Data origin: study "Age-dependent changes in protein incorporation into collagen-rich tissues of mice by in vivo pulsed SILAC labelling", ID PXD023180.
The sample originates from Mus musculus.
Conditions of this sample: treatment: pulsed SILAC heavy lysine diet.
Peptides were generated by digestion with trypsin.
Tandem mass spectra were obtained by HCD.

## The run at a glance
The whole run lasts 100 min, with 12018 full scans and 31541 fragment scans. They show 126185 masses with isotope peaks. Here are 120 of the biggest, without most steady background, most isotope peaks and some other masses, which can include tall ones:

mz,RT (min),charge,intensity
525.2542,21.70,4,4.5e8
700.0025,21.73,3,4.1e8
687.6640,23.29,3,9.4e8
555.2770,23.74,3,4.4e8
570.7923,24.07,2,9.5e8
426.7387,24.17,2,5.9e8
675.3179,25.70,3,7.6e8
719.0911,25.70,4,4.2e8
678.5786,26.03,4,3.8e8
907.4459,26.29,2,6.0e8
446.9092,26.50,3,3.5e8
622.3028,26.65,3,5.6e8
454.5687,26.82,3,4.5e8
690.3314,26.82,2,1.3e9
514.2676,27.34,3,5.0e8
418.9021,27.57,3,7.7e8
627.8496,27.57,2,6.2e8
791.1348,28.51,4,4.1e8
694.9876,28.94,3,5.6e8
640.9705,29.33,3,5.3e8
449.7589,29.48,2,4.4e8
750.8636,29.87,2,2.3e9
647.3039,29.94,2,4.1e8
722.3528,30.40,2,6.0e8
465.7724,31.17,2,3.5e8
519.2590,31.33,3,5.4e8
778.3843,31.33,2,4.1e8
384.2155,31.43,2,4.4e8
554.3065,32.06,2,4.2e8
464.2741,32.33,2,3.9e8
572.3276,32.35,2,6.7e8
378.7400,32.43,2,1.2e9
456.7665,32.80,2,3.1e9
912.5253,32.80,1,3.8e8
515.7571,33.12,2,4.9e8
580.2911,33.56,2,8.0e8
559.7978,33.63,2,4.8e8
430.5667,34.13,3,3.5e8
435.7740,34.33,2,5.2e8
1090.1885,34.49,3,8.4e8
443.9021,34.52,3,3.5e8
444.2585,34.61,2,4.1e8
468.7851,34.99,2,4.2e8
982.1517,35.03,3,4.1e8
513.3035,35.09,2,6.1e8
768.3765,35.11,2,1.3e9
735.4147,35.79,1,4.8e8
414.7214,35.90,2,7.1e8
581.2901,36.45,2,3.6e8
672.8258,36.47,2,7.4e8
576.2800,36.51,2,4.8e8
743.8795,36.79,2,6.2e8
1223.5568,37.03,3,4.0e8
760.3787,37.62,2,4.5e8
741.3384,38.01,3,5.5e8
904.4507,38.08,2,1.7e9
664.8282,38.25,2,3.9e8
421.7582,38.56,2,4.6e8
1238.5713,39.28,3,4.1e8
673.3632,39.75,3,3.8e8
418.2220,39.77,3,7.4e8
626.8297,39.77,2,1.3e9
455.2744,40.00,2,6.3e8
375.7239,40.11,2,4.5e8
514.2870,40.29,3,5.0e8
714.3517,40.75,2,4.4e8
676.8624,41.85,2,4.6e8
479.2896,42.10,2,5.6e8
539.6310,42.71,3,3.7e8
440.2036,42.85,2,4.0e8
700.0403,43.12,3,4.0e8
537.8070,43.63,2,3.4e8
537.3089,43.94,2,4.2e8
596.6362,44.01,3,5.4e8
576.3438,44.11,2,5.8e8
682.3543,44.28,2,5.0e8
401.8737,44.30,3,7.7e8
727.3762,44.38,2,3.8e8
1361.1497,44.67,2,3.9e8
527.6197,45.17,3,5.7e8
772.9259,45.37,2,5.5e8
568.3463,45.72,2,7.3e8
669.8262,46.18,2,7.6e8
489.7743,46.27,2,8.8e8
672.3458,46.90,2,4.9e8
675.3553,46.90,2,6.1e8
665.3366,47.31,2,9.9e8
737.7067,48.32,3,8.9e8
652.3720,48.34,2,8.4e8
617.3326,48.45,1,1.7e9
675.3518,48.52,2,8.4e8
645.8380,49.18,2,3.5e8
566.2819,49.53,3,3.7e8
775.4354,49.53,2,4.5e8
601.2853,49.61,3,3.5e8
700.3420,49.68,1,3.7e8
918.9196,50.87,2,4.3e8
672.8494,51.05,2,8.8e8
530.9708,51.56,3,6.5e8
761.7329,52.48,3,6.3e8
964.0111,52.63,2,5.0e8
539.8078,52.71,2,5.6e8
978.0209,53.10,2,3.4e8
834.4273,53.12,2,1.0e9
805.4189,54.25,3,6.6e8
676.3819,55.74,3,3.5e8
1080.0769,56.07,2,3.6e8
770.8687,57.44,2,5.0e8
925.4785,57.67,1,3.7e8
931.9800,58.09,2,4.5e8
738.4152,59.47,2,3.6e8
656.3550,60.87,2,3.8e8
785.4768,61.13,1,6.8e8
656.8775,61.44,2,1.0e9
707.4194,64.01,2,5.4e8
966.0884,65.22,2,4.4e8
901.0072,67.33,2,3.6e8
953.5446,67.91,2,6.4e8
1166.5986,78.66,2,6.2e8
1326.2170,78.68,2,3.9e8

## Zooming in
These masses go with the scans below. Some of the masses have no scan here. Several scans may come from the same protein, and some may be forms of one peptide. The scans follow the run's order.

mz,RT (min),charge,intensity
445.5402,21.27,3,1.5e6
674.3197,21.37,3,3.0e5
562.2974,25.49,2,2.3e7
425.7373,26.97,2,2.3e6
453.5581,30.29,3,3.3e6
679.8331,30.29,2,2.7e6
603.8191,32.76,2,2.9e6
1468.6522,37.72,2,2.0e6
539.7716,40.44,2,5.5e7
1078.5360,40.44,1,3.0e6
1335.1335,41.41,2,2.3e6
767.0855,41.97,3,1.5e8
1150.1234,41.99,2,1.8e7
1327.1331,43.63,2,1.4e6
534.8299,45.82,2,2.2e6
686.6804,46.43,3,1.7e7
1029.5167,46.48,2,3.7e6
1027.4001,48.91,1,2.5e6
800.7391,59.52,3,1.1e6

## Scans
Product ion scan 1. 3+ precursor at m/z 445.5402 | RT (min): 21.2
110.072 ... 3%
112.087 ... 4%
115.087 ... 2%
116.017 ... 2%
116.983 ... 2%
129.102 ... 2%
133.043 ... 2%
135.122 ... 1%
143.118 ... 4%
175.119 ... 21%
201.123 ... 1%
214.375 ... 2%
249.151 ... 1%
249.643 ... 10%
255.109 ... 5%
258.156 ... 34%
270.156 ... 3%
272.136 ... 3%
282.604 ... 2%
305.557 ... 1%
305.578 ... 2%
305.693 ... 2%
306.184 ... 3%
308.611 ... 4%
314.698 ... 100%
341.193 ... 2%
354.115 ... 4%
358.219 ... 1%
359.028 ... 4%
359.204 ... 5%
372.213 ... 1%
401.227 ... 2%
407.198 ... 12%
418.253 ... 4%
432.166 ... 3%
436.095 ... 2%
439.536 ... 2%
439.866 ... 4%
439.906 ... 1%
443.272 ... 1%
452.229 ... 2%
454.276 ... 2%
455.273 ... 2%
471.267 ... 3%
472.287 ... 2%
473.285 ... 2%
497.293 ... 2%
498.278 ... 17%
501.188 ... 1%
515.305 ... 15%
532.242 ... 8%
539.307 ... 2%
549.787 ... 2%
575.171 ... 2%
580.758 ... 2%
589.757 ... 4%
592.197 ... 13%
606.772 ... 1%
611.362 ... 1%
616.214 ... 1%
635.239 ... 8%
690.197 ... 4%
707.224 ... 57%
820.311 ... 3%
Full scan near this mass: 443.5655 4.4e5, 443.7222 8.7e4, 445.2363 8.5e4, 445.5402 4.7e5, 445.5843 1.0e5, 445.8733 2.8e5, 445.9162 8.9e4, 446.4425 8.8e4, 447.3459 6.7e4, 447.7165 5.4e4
Ions assigned:
314.698: y5++
707.224: b5
258.156: y4++
175.119: y1
498.278: y4-NH3
515.305: y4
592.197: b4
407.198: y9+++
249.643: y4-NH3++
532.242: y8++
255.109: b2-NH3
439.866: precursor-NH3+++
112.087: R-NH3 immonium
418.253: y3
690.197: b5-NH3
354.115: b5++
820.311: b6
272.136: b2
432.166: b3
306.184: y5-NH3++
452.229: y7++
436.095: internal-C[Carbamidomethyl]C[Carbamidomethyl]D
305.693: y5-H2O++
575.171: b4-NH3
401.227: y3-NH3
439.536: precursor-H2O+++
133.043: C(cam) immonium
341.193: internal-PSR
497.293: y4-H2O
454.276: internal-IPSR
249.151: y4-H2O++
611.362: y5-NH3
372.213: y6++
Best hit: DRC[Carbamidomethyl]C[Carbamidomethyl]DIPSRR
P(correct): 0.99

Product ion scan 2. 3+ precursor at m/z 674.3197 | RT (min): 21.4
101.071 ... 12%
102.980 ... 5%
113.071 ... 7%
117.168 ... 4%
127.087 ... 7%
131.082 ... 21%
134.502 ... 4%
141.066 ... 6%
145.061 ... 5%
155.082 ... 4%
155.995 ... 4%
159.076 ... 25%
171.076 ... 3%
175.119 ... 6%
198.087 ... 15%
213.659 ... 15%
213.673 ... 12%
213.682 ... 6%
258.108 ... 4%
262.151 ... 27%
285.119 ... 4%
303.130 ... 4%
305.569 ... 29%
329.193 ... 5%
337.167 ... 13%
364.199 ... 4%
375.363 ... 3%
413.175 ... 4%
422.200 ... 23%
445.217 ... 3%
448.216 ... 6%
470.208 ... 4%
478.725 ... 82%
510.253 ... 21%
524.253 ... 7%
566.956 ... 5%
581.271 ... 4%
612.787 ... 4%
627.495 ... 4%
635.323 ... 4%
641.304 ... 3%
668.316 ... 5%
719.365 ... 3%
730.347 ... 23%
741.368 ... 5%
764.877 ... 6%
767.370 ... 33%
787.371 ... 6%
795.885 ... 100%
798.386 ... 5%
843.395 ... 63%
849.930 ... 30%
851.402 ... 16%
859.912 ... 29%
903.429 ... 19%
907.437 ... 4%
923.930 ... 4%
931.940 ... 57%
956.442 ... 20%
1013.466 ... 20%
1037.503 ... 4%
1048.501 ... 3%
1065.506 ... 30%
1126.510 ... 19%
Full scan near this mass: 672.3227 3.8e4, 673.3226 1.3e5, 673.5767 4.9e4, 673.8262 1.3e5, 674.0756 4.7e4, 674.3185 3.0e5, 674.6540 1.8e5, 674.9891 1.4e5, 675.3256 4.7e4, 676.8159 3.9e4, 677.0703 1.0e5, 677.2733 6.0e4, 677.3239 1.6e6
Ions assigned:
795.885: y16++
478.725: y9++
843.395: y8
931.940: y19++
767.370: y15++
1065.506: b12
859.912: y17++
262.151: y2
159.076: b2
422.200: y8++
730.347: y7
131.082: a2
956.442: y9
1013.466: y10
1126.510: y11
903.429: y18++
851.402: y17-NH3++
198.087: b3-H2O
337.167: y6++
101.071: Q immonium
524.253: b12-H2O++
127.087: internal-GP-CO
141.066: b2-H2O
175.119: y1
448.216: y4
787.371: b17++
798.386: b9
668.316: precursor-H2O+++
145.061: internal-GS
741.368: b8
285.119: b4-H2O
581.271: b13-NH3++
303.130: b4
155.082: internal-GP
1037.503: a12
413.175: b5-H2O
171.076: internal-P[Oxidation]G
Best hit: GTGSQGPRGPP[Oxidation]GP[Oxidation]P[Oxidation]GPQGESR
P(correct): 0.90

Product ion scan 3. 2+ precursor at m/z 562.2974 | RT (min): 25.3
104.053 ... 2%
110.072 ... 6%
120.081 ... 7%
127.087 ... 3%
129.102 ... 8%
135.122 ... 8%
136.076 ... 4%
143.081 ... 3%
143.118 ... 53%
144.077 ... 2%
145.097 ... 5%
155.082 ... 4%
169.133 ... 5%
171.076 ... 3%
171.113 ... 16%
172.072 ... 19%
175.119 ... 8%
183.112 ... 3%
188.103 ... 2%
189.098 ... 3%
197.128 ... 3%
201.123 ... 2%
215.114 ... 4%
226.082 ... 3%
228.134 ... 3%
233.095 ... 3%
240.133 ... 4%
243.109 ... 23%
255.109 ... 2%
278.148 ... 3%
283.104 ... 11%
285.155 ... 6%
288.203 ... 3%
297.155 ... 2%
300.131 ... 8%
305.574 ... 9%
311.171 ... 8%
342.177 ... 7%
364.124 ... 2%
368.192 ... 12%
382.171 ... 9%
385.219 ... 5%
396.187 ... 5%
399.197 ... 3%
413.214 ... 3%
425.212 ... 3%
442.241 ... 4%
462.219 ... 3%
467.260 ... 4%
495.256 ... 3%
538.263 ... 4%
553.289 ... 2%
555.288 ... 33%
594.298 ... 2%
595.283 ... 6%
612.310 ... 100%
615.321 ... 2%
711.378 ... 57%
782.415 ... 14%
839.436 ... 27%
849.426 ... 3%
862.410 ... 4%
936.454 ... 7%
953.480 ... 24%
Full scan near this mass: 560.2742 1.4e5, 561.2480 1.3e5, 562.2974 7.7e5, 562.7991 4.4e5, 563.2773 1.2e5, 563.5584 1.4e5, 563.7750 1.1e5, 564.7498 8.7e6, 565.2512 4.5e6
Ions assigned:
612.310: y6
711.378: y7
143.118: a2
555.288: y5
839.436: y9
953.480: y10
243.109: internal-NGA
172.072: internal-NG
171.113: b2
782.415: y8
175.119: y1
342.177: b4
936.454: y10-NH3
285.155: b3
595.283: y6-NH3
385.219: a5
396.187: b5-NH3
442.241: y4
155.082: internal-GP
538.263: y5-NH3
413.214: b5
495.256: b6-NH3
127.087: internal-GP-CO
425.212: y4-NH3
143.081: internal-GP[Oxidation]-CO
228.134: internal-IN
171.076: internal-GP[Oxidation]
144.077: internal-NG-CO
553.289: precursor-H2O++
Best hit: GINGAVGP[Oxidation]P[Oxidation]GPR
P(correct): 0.70

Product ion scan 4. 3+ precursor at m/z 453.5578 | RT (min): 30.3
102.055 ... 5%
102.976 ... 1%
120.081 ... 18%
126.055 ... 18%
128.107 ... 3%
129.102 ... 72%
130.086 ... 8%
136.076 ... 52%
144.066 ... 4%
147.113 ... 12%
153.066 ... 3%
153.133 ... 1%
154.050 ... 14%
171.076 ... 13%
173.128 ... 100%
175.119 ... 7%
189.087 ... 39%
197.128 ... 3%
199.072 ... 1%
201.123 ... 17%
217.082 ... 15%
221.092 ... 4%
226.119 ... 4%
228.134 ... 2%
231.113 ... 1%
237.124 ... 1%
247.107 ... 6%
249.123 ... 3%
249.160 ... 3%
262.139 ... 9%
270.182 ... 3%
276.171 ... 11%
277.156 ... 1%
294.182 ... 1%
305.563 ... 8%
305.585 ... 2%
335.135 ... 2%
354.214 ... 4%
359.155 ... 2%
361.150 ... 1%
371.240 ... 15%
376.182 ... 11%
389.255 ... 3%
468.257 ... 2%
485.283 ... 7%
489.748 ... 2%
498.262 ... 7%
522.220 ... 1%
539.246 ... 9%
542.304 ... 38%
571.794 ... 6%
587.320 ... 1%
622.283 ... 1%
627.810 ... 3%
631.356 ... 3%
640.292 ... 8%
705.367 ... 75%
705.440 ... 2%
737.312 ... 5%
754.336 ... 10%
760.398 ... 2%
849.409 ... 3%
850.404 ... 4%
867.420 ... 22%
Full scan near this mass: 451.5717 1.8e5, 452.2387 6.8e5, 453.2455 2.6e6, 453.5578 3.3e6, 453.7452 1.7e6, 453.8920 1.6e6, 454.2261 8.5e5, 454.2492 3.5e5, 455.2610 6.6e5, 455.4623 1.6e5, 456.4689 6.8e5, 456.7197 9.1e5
Ions assigned:
129.102: y1-H2O
136.076: Y immonium
189.087: a2
867.420: y7
120.081: F immonium
217.082: b2
147.113: y1
376.182: y3
754.336: y6
262.139: y2
539.246: y4
130.086: y1-NH3
640.292: y5
498.262: y8++
571.794: y9++
102.055: E immonium
737.312: y6-NH3
389.255: internal-FKL
849.409: y7-H2O
489.748: y8-NH3++
359.155: y3-NH3
199.072: b2-H2O
622.283: y5-H2O
522.220: y4-NH3
587.320: b5-H2O
Best hit: SEFKLNTYNDK
P(correct): 0.99

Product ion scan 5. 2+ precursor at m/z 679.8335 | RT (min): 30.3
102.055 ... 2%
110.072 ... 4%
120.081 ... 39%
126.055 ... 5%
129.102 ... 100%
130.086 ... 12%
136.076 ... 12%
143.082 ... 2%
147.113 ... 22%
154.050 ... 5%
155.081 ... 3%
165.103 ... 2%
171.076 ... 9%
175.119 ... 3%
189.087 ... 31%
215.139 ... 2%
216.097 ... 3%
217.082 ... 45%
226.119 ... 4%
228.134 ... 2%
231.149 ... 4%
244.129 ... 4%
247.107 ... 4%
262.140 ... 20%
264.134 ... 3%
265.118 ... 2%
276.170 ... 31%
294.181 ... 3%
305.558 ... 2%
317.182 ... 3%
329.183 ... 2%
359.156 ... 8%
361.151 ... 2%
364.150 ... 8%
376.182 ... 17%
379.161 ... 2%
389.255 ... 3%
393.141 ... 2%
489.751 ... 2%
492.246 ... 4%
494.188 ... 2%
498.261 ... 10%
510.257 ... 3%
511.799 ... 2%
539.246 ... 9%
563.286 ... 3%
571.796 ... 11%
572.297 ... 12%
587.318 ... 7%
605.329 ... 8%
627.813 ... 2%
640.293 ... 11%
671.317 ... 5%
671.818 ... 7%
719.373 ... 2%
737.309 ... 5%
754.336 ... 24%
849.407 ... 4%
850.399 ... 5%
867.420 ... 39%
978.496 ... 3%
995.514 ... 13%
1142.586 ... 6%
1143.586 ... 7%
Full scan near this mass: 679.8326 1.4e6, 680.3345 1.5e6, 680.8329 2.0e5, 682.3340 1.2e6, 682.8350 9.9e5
Same neutral mass as scan 4, in a different charge state and at about the same time. The peaks in common include that scan's y2, y3, y4, y5, y6, y7, y8++ and y9++.
Ions assigned:
129.102: y1-H2O
217.082: b2
120.081: F immonium
867.420: y7
276.170: internal-FK
189.087: a2
754.336: y6
147.113: y1
262.140: y2
376.182: y3
995.514: y8
136.076: Y immonium
130.086: y1-NH3
572.297: y9++ iso1
571.796: y9++
640.293: y5
498.261: y8++
539.246: y4
605.329: b5
364.150: b3
359.156: y3-NH3
587.318: b5-H2O
671.818: precursor-NH3++ iso1
1143.586: y9 iso1
1142.586: y9
671.317: precursor-NH3++
850.399: y7-NH3
737.309: y6-NH3
247.107: internal-TY-H2O
849.407: y7-H2O
244.129: y2-H2O
492.246: b4
216.097: internal-NT
978.496: y8-NH3
563.286: y9-NH3++
389.255: internal-FKL
379.161: internal-NTY
489.751: y8-NH3++
494.188: internal-TYND
265.118: internal-TY
719.373: b6
228.134: internal-LN
361.151: internal-NTY-H2O
329.183: internal-LNT
393.141: internal-YND
102.055: E immonium
Best hit: SEFKLNTYNDK
P(correct): 0.99

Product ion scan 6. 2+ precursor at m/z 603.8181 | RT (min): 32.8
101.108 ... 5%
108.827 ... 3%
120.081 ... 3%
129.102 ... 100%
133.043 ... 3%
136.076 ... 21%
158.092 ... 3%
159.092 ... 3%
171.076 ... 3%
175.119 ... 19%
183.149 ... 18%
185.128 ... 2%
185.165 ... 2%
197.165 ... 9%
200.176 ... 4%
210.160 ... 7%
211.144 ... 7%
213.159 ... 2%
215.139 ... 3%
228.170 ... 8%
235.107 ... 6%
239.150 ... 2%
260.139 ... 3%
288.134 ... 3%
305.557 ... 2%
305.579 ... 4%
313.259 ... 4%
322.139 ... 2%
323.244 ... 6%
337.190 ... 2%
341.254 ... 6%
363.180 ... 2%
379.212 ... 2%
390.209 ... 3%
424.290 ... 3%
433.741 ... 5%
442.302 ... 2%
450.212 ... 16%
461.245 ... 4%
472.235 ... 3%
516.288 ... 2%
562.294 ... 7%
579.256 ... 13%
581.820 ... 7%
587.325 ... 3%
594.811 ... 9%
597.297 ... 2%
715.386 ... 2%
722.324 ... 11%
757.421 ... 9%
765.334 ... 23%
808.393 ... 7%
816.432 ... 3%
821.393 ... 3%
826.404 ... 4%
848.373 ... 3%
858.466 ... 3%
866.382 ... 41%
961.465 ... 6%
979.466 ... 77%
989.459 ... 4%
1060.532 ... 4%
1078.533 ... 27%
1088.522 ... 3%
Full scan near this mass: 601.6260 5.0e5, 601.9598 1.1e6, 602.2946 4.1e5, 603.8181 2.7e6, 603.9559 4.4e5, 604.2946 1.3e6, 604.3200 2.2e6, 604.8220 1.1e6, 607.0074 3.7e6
Ions assigned:
979.466: y8
866.382: y7
1078.533: y9
765.334: y6
175.119: y1
450.212: y4
579.256: y5
757.421: b6
594.811: precursor-H2O++
228.170: b2
211.144: b2-NH3
210.160: b2-H2O
323.244: b3-H2O
341.254: b3
101.108: a1
1060.532: y9-H2O
200.176: a2
313.259: a3
158.092: y1-NH3
848.373: y7-H2O
424.290: b4-H2O
260.139: internal-TW-CO
159.092: W immonium
215.139: internal-LT
288.134: internal-TW
213.159: internal-VL
379.212: b6++
442.302: b4
363.180: y3
185.165: internal-VL-CO
Best hit: KVLTWESGMR
P(correct): 0.99

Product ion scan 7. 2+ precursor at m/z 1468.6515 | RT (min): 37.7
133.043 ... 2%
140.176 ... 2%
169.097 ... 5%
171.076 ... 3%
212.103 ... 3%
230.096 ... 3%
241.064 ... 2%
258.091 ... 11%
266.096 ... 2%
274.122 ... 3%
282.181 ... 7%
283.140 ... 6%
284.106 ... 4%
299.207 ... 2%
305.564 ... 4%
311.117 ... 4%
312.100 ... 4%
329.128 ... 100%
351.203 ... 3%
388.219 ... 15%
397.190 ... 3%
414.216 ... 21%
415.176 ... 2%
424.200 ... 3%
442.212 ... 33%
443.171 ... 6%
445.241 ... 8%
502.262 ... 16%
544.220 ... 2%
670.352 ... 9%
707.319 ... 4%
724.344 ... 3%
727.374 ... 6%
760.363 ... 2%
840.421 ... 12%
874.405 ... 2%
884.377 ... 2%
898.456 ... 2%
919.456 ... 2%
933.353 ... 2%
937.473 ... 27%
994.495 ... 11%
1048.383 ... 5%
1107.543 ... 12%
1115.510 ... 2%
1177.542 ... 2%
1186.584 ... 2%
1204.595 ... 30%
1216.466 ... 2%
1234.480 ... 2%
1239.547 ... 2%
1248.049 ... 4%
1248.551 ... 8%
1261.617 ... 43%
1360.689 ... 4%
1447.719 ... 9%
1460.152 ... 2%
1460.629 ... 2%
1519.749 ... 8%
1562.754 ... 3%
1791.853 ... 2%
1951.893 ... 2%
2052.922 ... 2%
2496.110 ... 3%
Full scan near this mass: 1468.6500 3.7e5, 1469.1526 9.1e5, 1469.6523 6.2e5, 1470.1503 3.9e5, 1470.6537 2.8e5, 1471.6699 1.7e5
Ions assigned:
329.128: b3
1261.617: y15
442.212: b4
1204.595: y14
937.473: y11
414.216: a4
502.262: y6
388.219: y4
840.421: y10
1107.543: y13
994.495: y12
258.091: b2
1447.719: y17
670.352: y8
445.241: y5
1248.551: y26++ iso1
282.181: internal-PAL
283.140: internal-PNA
443.171: internal-PNAC[Carbamidomethyl]
727.374: y9
169.097: internal-PA
707.319: b7-NH3
1248.049: y26++
1360.689: y16
311.117: b3-H2O
724.344: b7
230.096: a2
1562.754: y18
212.103: internal-PN
424.200: b4-H2O
171.076: internal-P[Oxidation]G
544.220: internal-PNAC[Carbamidomethyl]T
133.043: a1
884.377: b8
1239.547: y26-NH3++
1951.893: y21
1460.152: precursor-NH3++
1460.629: precursor-NH3++ iso1
2052.922: y22
1791.853: y20
Best hit: C[Carbamidomethyl]PALPNAC[Carbamidomethyl]TC[Carbamidomethyl]TQDSVGPP[Oxidation]GPP[Oxidation]GPAGGP[Oxidation]GAK
P(correct): 0.75

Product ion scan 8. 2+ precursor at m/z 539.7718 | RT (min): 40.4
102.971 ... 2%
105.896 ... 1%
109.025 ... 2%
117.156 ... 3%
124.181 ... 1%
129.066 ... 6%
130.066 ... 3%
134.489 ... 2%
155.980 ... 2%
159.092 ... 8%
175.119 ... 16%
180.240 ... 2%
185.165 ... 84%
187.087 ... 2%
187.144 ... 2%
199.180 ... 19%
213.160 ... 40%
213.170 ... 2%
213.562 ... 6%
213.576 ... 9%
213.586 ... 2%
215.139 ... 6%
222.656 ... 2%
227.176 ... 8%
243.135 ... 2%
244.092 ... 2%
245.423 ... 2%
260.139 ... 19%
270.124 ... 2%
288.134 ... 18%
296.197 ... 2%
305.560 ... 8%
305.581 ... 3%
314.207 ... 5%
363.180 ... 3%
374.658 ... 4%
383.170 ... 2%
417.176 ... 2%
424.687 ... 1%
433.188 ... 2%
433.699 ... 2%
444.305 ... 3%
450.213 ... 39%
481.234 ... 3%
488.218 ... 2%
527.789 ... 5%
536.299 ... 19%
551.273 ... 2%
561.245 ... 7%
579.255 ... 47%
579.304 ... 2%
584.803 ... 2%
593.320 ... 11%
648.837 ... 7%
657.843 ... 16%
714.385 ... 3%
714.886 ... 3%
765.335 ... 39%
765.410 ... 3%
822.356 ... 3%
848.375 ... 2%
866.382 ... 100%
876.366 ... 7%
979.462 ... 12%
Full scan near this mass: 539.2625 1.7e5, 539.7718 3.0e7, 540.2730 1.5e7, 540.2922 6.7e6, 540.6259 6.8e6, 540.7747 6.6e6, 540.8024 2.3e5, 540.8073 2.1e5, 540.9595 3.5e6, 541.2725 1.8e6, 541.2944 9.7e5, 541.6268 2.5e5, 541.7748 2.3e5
Against scan 6, this peptide measures about 128.09 Da lighter. The peaks in common include scan 6's y1, y3, y4, y5, y6, y7 and y8. Moved by the same mass: scan 6's b3 to 213.160 (b2 here), b4 to 314.207 (b3 here).
Ions assigned:
866.382: y7
185.165: a2
579.255: y5
213.160: b2
450.213: y4
765.335: y6
260.139: internal-TW-CO
288.134: internal-TW
175.119: y1
979.462: y8
159.092: W immonium
561.245: y5-H2O
215.139: internal-LT
314.207: b3
374.658: y6-NH3++
363.180: y3
481.234: y8-H2O++
417.176: internal-TWE
848.375: y7-H2O
187.144: internal-LT-CO
383.170: y6++
270.124: internal-TW-H2O
433.188: y4-NH3
296.197: b3-H2O
433.699: y7++
424.687: y7-H2O++
Best hit: VLTWESGMR
P(correct): 0.99

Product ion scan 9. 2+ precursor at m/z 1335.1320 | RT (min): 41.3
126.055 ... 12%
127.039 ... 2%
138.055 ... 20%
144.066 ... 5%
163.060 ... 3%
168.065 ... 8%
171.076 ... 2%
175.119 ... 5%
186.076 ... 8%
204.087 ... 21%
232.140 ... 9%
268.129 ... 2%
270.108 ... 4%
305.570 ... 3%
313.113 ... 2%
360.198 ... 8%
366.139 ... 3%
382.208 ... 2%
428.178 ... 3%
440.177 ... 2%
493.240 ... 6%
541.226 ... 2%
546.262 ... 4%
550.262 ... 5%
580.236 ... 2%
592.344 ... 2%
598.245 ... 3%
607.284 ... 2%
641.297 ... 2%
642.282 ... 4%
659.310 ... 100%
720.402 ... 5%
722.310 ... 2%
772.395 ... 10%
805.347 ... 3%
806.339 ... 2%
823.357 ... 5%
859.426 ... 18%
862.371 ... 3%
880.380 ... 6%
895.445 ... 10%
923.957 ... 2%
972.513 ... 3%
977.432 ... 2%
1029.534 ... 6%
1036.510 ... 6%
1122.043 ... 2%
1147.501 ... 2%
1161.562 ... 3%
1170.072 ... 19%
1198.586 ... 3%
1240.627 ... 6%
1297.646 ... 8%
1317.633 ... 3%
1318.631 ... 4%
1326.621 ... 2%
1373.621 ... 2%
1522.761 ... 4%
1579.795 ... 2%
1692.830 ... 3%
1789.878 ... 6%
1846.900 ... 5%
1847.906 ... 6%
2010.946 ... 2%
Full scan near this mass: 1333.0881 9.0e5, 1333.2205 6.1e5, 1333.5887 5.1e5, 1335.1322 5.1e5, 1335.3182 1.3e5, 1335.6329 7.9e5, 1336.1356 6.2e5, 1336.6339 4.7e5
Ions assigned:
659.310: y6
1170.072: y24++
859.426: y8
772.395: y7
895.445: y18++
232.140: y2
360.198: y3
1297.646: y13
880.380: b10
1029.534: y10
1847.906: y19 iso1
1240.627: y12
1036.510: y21++
493.240: internal-PP[Oxidation]GPQ
1789.878: y18
175.119: y1
823.357: b9
550.262: internal-PP[Oxidation]GPQG
1846.900: y19
642.282: y6-NH3
546.262: y5
1522.761: y15
1692.830: y17
428.178: b5
1198.586: y25++
862.371: b10-H2O
972.513: y9
598.245: b7
1161.562: y24-NH3++
805.347: b9-H2O
313.113: b4-H2O
1147.501: b13
171.076: internal-P[Oxidation]G
923.957: y19++
580.236: b7-H2O
2010.946: b22
382.208: internal-PNGL
268.129: internal-GPP[Oxidation]
1579.795: y16
806.339: b9-NH3
541.226: b6
1326.621: precursor-NH3++
977.432: b11
641.297: y6-H2O
Best hit: GDTGPP[Oxidation]GPQGPP[Oxidation]GPQGPNGLSIP[Oxidation]GEQGR
P(correct): 0.90

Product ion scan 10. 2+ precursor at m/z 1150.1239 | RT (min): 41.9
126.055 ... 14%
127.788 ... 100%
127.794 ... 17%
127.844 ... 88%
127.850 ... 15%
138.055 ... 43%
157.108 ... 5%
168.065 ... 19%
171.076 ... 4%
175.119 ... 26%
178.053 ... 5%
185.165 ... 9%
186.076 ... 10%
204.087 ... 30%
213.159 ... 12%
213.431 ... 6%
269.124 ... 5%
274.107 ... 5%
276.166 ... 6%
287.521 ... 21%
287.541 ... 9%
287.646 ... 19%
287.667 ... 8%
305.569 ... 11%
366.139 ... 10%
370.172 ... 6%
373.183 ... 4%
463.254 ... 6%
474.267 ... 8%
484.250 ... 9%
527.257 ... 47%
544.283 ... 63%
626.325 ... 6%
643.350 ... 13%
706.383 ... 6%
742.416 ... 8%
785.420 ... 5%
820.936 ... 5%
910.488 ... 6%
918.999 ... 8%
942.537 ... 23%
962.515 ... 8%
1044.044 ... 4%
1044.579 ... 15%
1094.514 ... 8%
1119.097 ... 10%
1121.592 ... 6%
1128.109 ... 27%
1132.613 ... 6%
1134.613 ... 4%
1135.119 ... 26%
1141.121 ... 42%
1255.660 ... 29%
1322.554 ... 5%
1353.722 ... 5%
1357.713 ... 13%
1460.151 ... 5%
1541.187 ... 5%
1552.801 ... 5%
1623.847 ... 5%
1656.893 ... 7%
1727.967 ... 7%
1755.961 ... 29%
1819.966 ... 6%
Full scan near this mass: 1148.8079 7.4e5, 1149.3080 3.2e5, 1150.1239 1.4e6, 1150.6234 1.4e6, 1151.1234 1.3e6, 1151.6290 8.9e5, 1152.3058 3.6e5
Ions assigned:
544.283: y5
527.257: y5-NH3
1141.121: precursor-H2O++
1755.961: b17
1255.660: y12
175.119: y1
942.537: y9
1044.579: b10
1357.713: b13
643.350: y6
213.159: b2
185.165: a2
962.515: y19++
918.999: y18++
742.416: y7
1656.893: b16
1727.967: a17
276.166: y2
910.488: y18-NH3++
463.254: b4
370.172: internal-PGNT
1819.966: y18-NH3
706.383: y13++
626.325: y6-NH3
1552.801: y15-NH3
157.108: y1-H2O
269.124: internal-PGN
1623.847: y16-NH3
820.936: y16++
785.420: y15++
1044.044: y20++
373.183: y3-NH3
Best hit: IVYSPVAGTRPSESIVVPGNTR
P(correct): 0.99

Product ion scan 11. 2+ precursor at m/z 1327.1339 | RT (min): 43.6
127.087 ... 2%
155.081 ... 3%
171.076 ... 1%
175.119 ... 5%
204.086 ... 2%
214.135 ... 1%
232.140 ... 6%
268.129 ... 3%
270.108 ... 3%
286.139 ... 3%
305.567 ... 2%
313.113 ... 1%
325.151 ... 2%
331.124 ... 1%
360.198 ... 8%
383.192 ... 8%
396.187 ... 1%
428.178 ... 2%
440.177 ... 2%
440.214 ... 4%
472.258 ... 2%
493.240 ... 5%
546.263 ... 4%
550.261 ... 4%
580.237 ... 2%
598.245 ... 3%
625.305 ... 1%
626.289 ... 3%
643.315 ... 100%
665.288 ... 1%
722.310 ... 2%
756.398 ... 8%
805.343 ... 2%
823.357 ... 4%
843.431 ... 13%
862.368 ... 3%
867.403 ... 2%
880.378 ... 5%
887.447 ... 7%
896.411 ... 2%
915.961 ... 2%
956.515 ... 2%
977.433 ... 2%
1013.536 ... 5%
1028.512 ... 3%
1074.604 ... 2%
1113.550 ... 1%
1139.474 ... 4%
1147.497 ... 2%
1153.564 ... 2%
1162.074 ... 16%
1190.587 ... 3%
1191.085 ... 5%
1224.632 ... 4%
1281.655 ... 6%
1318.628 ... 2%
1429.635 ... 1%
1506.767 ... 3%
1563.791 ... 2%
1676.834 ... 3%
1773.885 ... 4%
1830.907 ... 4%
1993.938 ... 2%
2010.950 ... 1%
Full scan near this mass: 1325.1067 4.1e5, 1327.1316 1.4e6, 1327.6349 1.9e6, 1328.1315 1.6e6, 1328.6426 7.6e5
Compared with scan 9, the neutral mass is about 16.00 Da lighter. Recurring here: that scan's b10, b11, b13, b22, y1, y2, y3 and y5. Moved by the same mass: scan 9's y6 to 643.315, y7 to 756.398, y8 to 843.431, y9 to 956.515, y10 to 1013.536.
Ions assigned:
643.315: y6
1162.074: y24++
843.431: y8
360.198: y3
756.398: y7
887.447: y18++
232.140: y2
1281.655: y13
880.378: b10
493.240: internal-PP[Oxidation]GPQ
1013.536: y10
175.119: y1
1191.085: y25++ iso1
1773.885: y18
550.261: internal-PP[Oxidation]GPQG
1224.632: y12
546.263: y5
1830.907: y19
823.357: b9
1028.512: y21++
862.368: b10-H2O
626.289: y6-NH3
598.245: b7
1506.767: y15
268.129: internal-GPP[Oxidation]
1676.834: y17
155.081: internal-GP
1190.587: y25++
956.515: y9
428.178: b5
127.087: internal-GP-CO
805.343: b9-H2O
580.237: b7-H2O
1153.564: y24-NH3++
915.961: y19++
1563.791: y16
977.433: b11
1147.497: b13
1318.628: precursor-NH3++
325.151: internal-GPP[Oxidation]G
1993.938: b22-NH3
313.113: b4-H2O
171.076: internal-P[Oxidation]G
2010.950: b22
396.187: internal-P[Oxidation]GPQ
1429.635: b16
1113.550: y23++
331.124: b4
625.305: y6-H2O
Best hit: GDTGPP[Oxidation]GPQGPP[Oxidation]GPQGPNGLSIPGEQGR
P(correct): 0.75

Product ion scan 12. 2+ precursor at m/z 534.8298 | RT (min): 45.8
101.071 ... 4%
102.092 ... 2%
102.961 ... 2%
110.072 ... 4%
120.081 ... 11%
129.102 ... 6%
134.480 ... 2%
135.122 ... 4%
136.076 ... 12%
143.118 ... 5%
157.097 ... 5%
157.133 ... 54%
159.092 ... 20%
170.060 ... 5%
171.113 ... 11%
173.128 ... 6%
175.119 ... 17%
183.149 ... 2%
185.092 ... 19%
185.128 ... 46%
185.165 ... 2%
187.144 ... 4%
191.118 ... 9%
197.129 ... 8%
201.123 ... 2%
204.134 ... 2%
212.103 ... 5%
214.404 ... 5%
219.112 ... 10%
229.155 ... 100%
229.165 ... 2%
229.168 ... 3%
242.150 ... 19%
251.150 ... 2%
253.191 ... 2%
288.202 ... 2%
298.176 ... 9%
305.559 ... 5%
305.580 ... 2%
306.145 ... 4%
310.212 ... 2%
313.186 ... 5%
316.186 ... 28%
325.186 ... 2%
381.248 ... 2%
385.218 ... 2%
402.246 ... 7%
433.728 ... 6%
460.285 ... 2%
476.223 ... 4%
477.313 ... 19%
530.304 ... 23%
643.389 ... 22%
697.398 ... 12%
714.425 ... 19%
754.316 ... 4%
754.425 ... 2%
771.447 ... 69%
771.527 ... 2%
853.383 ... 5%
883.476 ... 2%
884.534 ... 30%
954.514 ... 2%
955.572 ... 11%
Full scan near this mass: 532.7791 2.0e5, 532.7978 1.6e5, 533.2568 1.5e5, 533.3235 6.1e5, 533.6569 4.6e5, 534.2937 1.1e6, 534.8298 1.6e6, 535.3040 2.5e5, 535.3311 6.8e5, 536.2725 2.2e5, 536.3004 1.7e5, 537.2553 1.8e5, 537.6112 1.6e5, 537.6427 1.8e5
Ions assigned:
771.447: y7
157.133: a2
185.128: b2
884.534: y8
530.304: y4
643.389: y5
714.425: y6
242.150: internal-LQ
175.119: y1
697.398: y6-NH3
171.113: internal-LG
955.572: y9
402.246: y3
143.118: internal-LG-CO
313.186: internal-ALQ
101.071: Q immonium
754.425: y7-NH3
288.202: y2
385.218: y3-NH3
Best hit: LALGALQNIR
P(correct): 0.99

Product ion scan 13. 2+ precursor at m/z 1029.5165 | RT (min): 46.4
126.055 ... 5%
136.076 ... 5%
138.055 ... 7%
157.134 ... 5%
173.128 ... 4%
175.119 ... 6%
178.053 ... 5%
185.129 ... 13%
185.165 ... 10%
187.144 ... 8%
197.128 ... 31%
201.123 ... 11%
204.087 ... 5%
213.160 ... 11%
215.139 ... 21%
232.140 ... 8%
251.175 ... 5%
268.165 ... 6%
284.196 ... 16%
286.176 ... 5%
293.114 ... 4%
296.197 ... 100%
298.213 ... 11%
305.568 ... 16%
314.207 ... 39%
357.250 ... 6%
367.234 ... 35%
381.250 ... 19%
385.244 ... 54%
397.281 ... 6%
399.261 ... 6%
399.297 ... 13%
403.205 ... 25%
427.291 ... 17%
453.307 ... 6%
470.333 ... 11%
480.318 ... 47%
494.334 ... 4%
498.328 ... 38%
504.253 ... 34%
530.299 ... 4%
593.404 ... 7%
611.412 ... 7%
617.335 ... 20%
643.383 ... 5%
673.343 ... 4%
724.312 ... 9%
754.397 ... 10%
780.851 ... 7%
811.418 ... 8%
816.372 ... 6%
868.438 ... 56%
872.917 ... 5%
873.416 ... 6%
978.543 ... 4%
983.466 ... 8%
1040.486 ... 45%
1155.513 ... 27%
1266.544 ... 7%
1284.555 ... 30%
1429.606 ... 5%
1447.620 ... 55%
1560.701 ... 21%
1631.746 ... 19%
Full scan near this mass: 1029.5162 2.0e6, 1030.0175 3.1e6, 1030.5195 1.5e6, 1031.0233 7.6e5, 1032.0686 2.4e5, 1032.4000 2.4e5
Ions assigned:
296.197: b3-H2O
868.438: y9
1447.620: y14
385.244: internal-TVIA
480.318: b5-H2O
1040.486: y11
314.207: b3
498.328: b5
504.253: y5
197.128: b2-H2O
1284.555: y13
1155.513: y12
403.205: y4
1560.701: y15
215.139: b2
617.335: y6
1631.746: y16
427.291: b4
284.196: internal-VIA
185.129: internal-IA
399.297: a4
213.160: internal-VI
298.213: internal-IAI
470.333: a5
201.123: internal-TV
754.397: y7
185.165: internal-VI-CO
724.312: y14++
187.144: a2
232.140: y2
983.466: y10
811.418: y8
593.404: b6-H2O
611.412: b6
780.851: y15++
1266.544: y13-H2O
816.372: y16++
873.416: y17++ iso1
397.281: internal-VIAI
175.119: y1
136.076: Y immonium
157.134: internal-IA-CO
1429.606: y14-H2O
872.917: y17++
293.114: internal-YE
173.128: internal-TV-CO
Best hit: ITVIAIYEDGDGGHLTGNGR
P(correct): 0.99

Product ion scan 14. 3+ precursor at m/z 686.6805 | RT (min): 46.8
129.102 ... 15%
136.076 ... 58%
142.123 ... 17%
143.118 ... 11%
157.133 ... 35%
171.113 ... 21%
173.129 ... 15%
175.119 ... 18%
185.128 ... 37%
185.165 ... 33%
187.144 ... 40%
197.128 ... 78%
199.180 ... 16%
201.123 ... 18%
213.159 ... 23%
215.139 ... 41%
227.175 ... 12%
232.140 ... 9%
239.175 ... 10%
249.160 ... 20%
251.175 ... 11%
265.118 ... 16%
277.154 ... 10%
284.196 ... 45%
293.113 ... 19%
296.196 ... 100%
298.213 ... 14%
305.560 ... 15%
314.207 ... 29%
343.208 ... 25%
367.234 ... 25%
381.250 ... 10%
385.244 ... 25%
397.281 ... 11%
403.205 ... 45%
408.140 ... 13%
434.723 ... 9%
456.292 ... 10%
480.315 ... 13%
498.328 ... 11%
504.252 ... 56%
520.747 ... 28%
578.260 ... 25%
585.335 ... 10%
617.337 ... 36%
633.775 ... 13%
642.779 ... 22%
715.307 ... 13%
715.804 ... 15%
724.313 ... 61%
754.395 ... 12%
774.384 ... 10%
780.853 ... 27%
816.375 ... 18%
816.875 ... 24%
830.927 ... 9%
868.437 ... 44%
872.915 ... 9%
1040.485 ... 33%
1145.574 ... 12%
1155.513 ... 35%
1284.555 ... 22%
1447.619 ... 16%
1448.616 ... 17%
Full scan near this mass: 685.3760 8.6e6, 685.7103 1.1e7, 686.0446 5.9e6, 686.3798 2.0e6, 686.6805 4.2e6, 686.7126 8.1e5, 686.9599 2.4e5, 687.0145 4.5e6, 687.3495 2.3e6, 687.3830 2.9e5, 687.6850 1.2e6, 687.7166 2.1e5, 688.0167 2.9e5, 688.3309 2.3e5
The same neutral mass as scan 13, in a different charge state and at about the same time. The peaks in common include that scan's y11, y12, y13, y14, y14++, y15++, y16++ and y17++.
Ions assigned:
296.196: b3-H2O
197.128: b2-H2O
724.313: y14++
136.076: Y immonium
504.252: y5
284.196: internal-VIA
403.205: y4
868.437: y9
215.139: b2
187.144: a2
185.128: internal-IA
617.337: y6
1155.513: y12
157.133: internal-IA-CO
185.165: internal-VI-CO
1040.485: y11
314.207: b3
520.747: y11++
780.853: y15++
578.260: y12++
385.244: internal-TVIA
816.875: y16++ iso1
213.159: internal-VI
642.779: y13++
1284.555: y13
249.160: internal-IY-CO
293.113: internal-YE
816.375: y16++
201.123: internal-TV
175.119: y1
1448.616: y14 iso1
1447.619: y14
265.118: internal-YE-CO
715.804: y14-NH3++
173.129: internal-TV-CO
298.213: internal-IAI
715.307: y14-H2O++
633.775: y13-H2O++
480.315: b5-H2O
408.140: internal-YED
754.395: y7
498.328: b5
397.281: internal-VIAI
277.154: internal-IY
434.723: y9++
232.140: y2
872.915: y17++
Best hit: ITVIAIYEDGDGGHLTGNGR
P(correct): 0.99

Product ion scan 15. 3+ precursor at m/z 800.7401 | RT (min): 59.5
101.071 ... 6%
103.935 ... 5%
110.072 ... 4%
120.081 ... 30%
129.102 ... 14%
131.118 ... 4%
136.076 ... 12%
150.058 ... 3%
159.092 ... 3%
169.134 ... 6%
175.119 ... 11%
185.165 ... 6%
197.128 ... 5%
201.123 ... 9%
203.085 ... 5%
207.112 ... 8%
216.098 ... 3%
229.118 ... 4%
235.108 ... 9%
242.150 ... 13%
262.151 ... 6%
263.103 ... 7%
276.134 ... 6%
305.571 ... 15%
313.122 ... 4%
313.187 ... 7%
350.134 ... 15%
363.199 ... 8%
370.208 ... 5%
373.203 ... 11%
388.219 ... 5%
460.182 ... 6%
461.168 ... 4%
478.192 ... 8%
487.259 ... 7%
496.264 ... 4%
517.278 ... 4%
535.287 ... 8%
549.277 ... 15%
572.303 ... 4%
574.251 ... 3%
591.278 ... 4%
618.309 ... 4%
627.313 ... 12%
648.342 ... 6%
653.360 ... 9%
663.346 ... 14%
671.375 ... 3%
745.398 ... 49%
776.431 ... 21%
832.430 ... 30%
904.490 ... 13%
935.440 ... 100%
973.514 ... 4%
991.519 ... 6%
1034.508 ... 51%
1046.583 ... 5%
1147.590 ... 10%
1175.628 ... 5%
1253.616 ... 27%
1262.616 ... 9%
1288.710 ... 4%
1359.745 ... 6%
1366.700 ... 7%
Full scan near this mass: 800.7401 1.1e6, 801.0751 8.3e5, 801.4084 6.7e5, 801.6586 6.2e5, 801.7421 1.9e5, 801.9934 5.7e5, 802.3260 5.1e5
Ions assigned:
935.440: y8
1034.508: y9
745.398: y6
120.081: F immonium
832.430: y7
1253.616: b11
776.431: b7
549.277: y4
350.134: internal-SFD
663.346: b6
904.490: b8
242.150: internal-QI
627.313: b11++
175.119: y1
373.203: y6++
1147.590: y10
235.108: internal-SF
201.123: internal-DI-CO
1262.616: y11
478.192: internal-QSFD
207.112: internal-SF-CO
363.199: y3
535.287: b5
1366.700: b12
263.103: internal-FD
487.259: b9-H2O++
101.071: Q immonium
262.151: y2
991.519: b9
169.134: internal-PV-CO
648.342: y5
276.134: internal-FQ
370.208: b4-H2O
203.085: internal-VC
197.128: internal-PV
388.219: b4
496.264: b9++
229.118: internal-DI
618.309: b11-H2O++
517.278: b5-H2O
973.514: b9-H2O
216.098: internal-QS
159.092: W immonium
Best hit: KSATFQIQSFDIVCSPVWTSR
P(correct): 0.99

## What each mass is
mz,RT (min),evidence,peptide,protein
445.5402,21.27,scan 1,DRC[Carbamidomethyl]C[Carbamidomethyl]DIPSRR,Col12a1
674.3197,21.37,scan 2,GTGSQGPRGPP[Oxidation]GP[Oxidation]P[Oxidation]GPQGESR,Col12a1
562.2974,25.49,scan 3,GINGAVGP[Oxidation]P[Oxidation]GPR (uncertain),"Col12a1, if the peptide is right"
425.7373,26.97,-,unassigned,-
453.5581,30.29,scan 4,SEFKLNTYNDK,Col12a1
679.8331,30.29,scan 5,SEFKLNTYNDK,Col12a1
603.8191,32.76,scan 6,KVLTWESGMR,Col12a1
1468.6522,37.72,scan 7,C[Carbamidomethyl]PALPNAC[Carbamidomethyl]TC[Carbamidomethyl]TQDSVGPP[Oxidation]GPP[Oxidation]GPAGGP[Oxidation]GAK (uncertain),"Col12a1, if the peptide is right"
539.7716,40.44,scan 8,VLTWESGMR,Col12a1
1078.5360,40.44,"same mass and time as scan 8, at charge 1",VLTWESGMR,Col12a1
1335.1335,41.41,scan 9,GDTGPP[Oxidation]GPQGPP[Oxidation]GPQGPNGLSIP[Oxidation]GEQGR,Col12a1
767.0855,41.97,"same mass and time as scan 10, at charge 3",IVYSPVAGTRPSESIVVPGNTR,Col12a1
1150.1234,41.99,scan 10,IVYSPVAGTRPSESIVVPGNTR,Col12a1
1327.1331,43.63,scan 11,GDTGPP[Oxidation]GPQGPP[Oxidation]GPQGPNGLSIPGEQGR (uncertain),"Col12a1, if the peptide is right"
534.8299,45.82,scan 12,LALGALQNIR,Col12a1
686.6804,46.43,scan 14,ITVIAIYEDGDGGHLTGNGR,Col12a1
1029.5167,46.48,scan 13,ITVIAIYEDGDGGHLTGNGR,Col12a1
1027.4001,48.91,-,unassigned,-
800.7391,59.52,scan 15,KSATFQIQSFDIVCSPVWTSR,Col12a1

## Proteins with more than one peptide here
- Scans 1, 2, 4, 5, 6, 8, 9, 10, 12, 13, 14 and 15: 10 peptides of Collagen alpha-1(XII) chain (Col12a1, Q60847). These scans cover residues 1968-1989, 2095-2114, 2376-2386, 2388-2397, 2415-2424, 2699-2729, 2782-2809 and 2992-3012 of its 3120 residues. Scans 3, 7 and 11 may belong here too.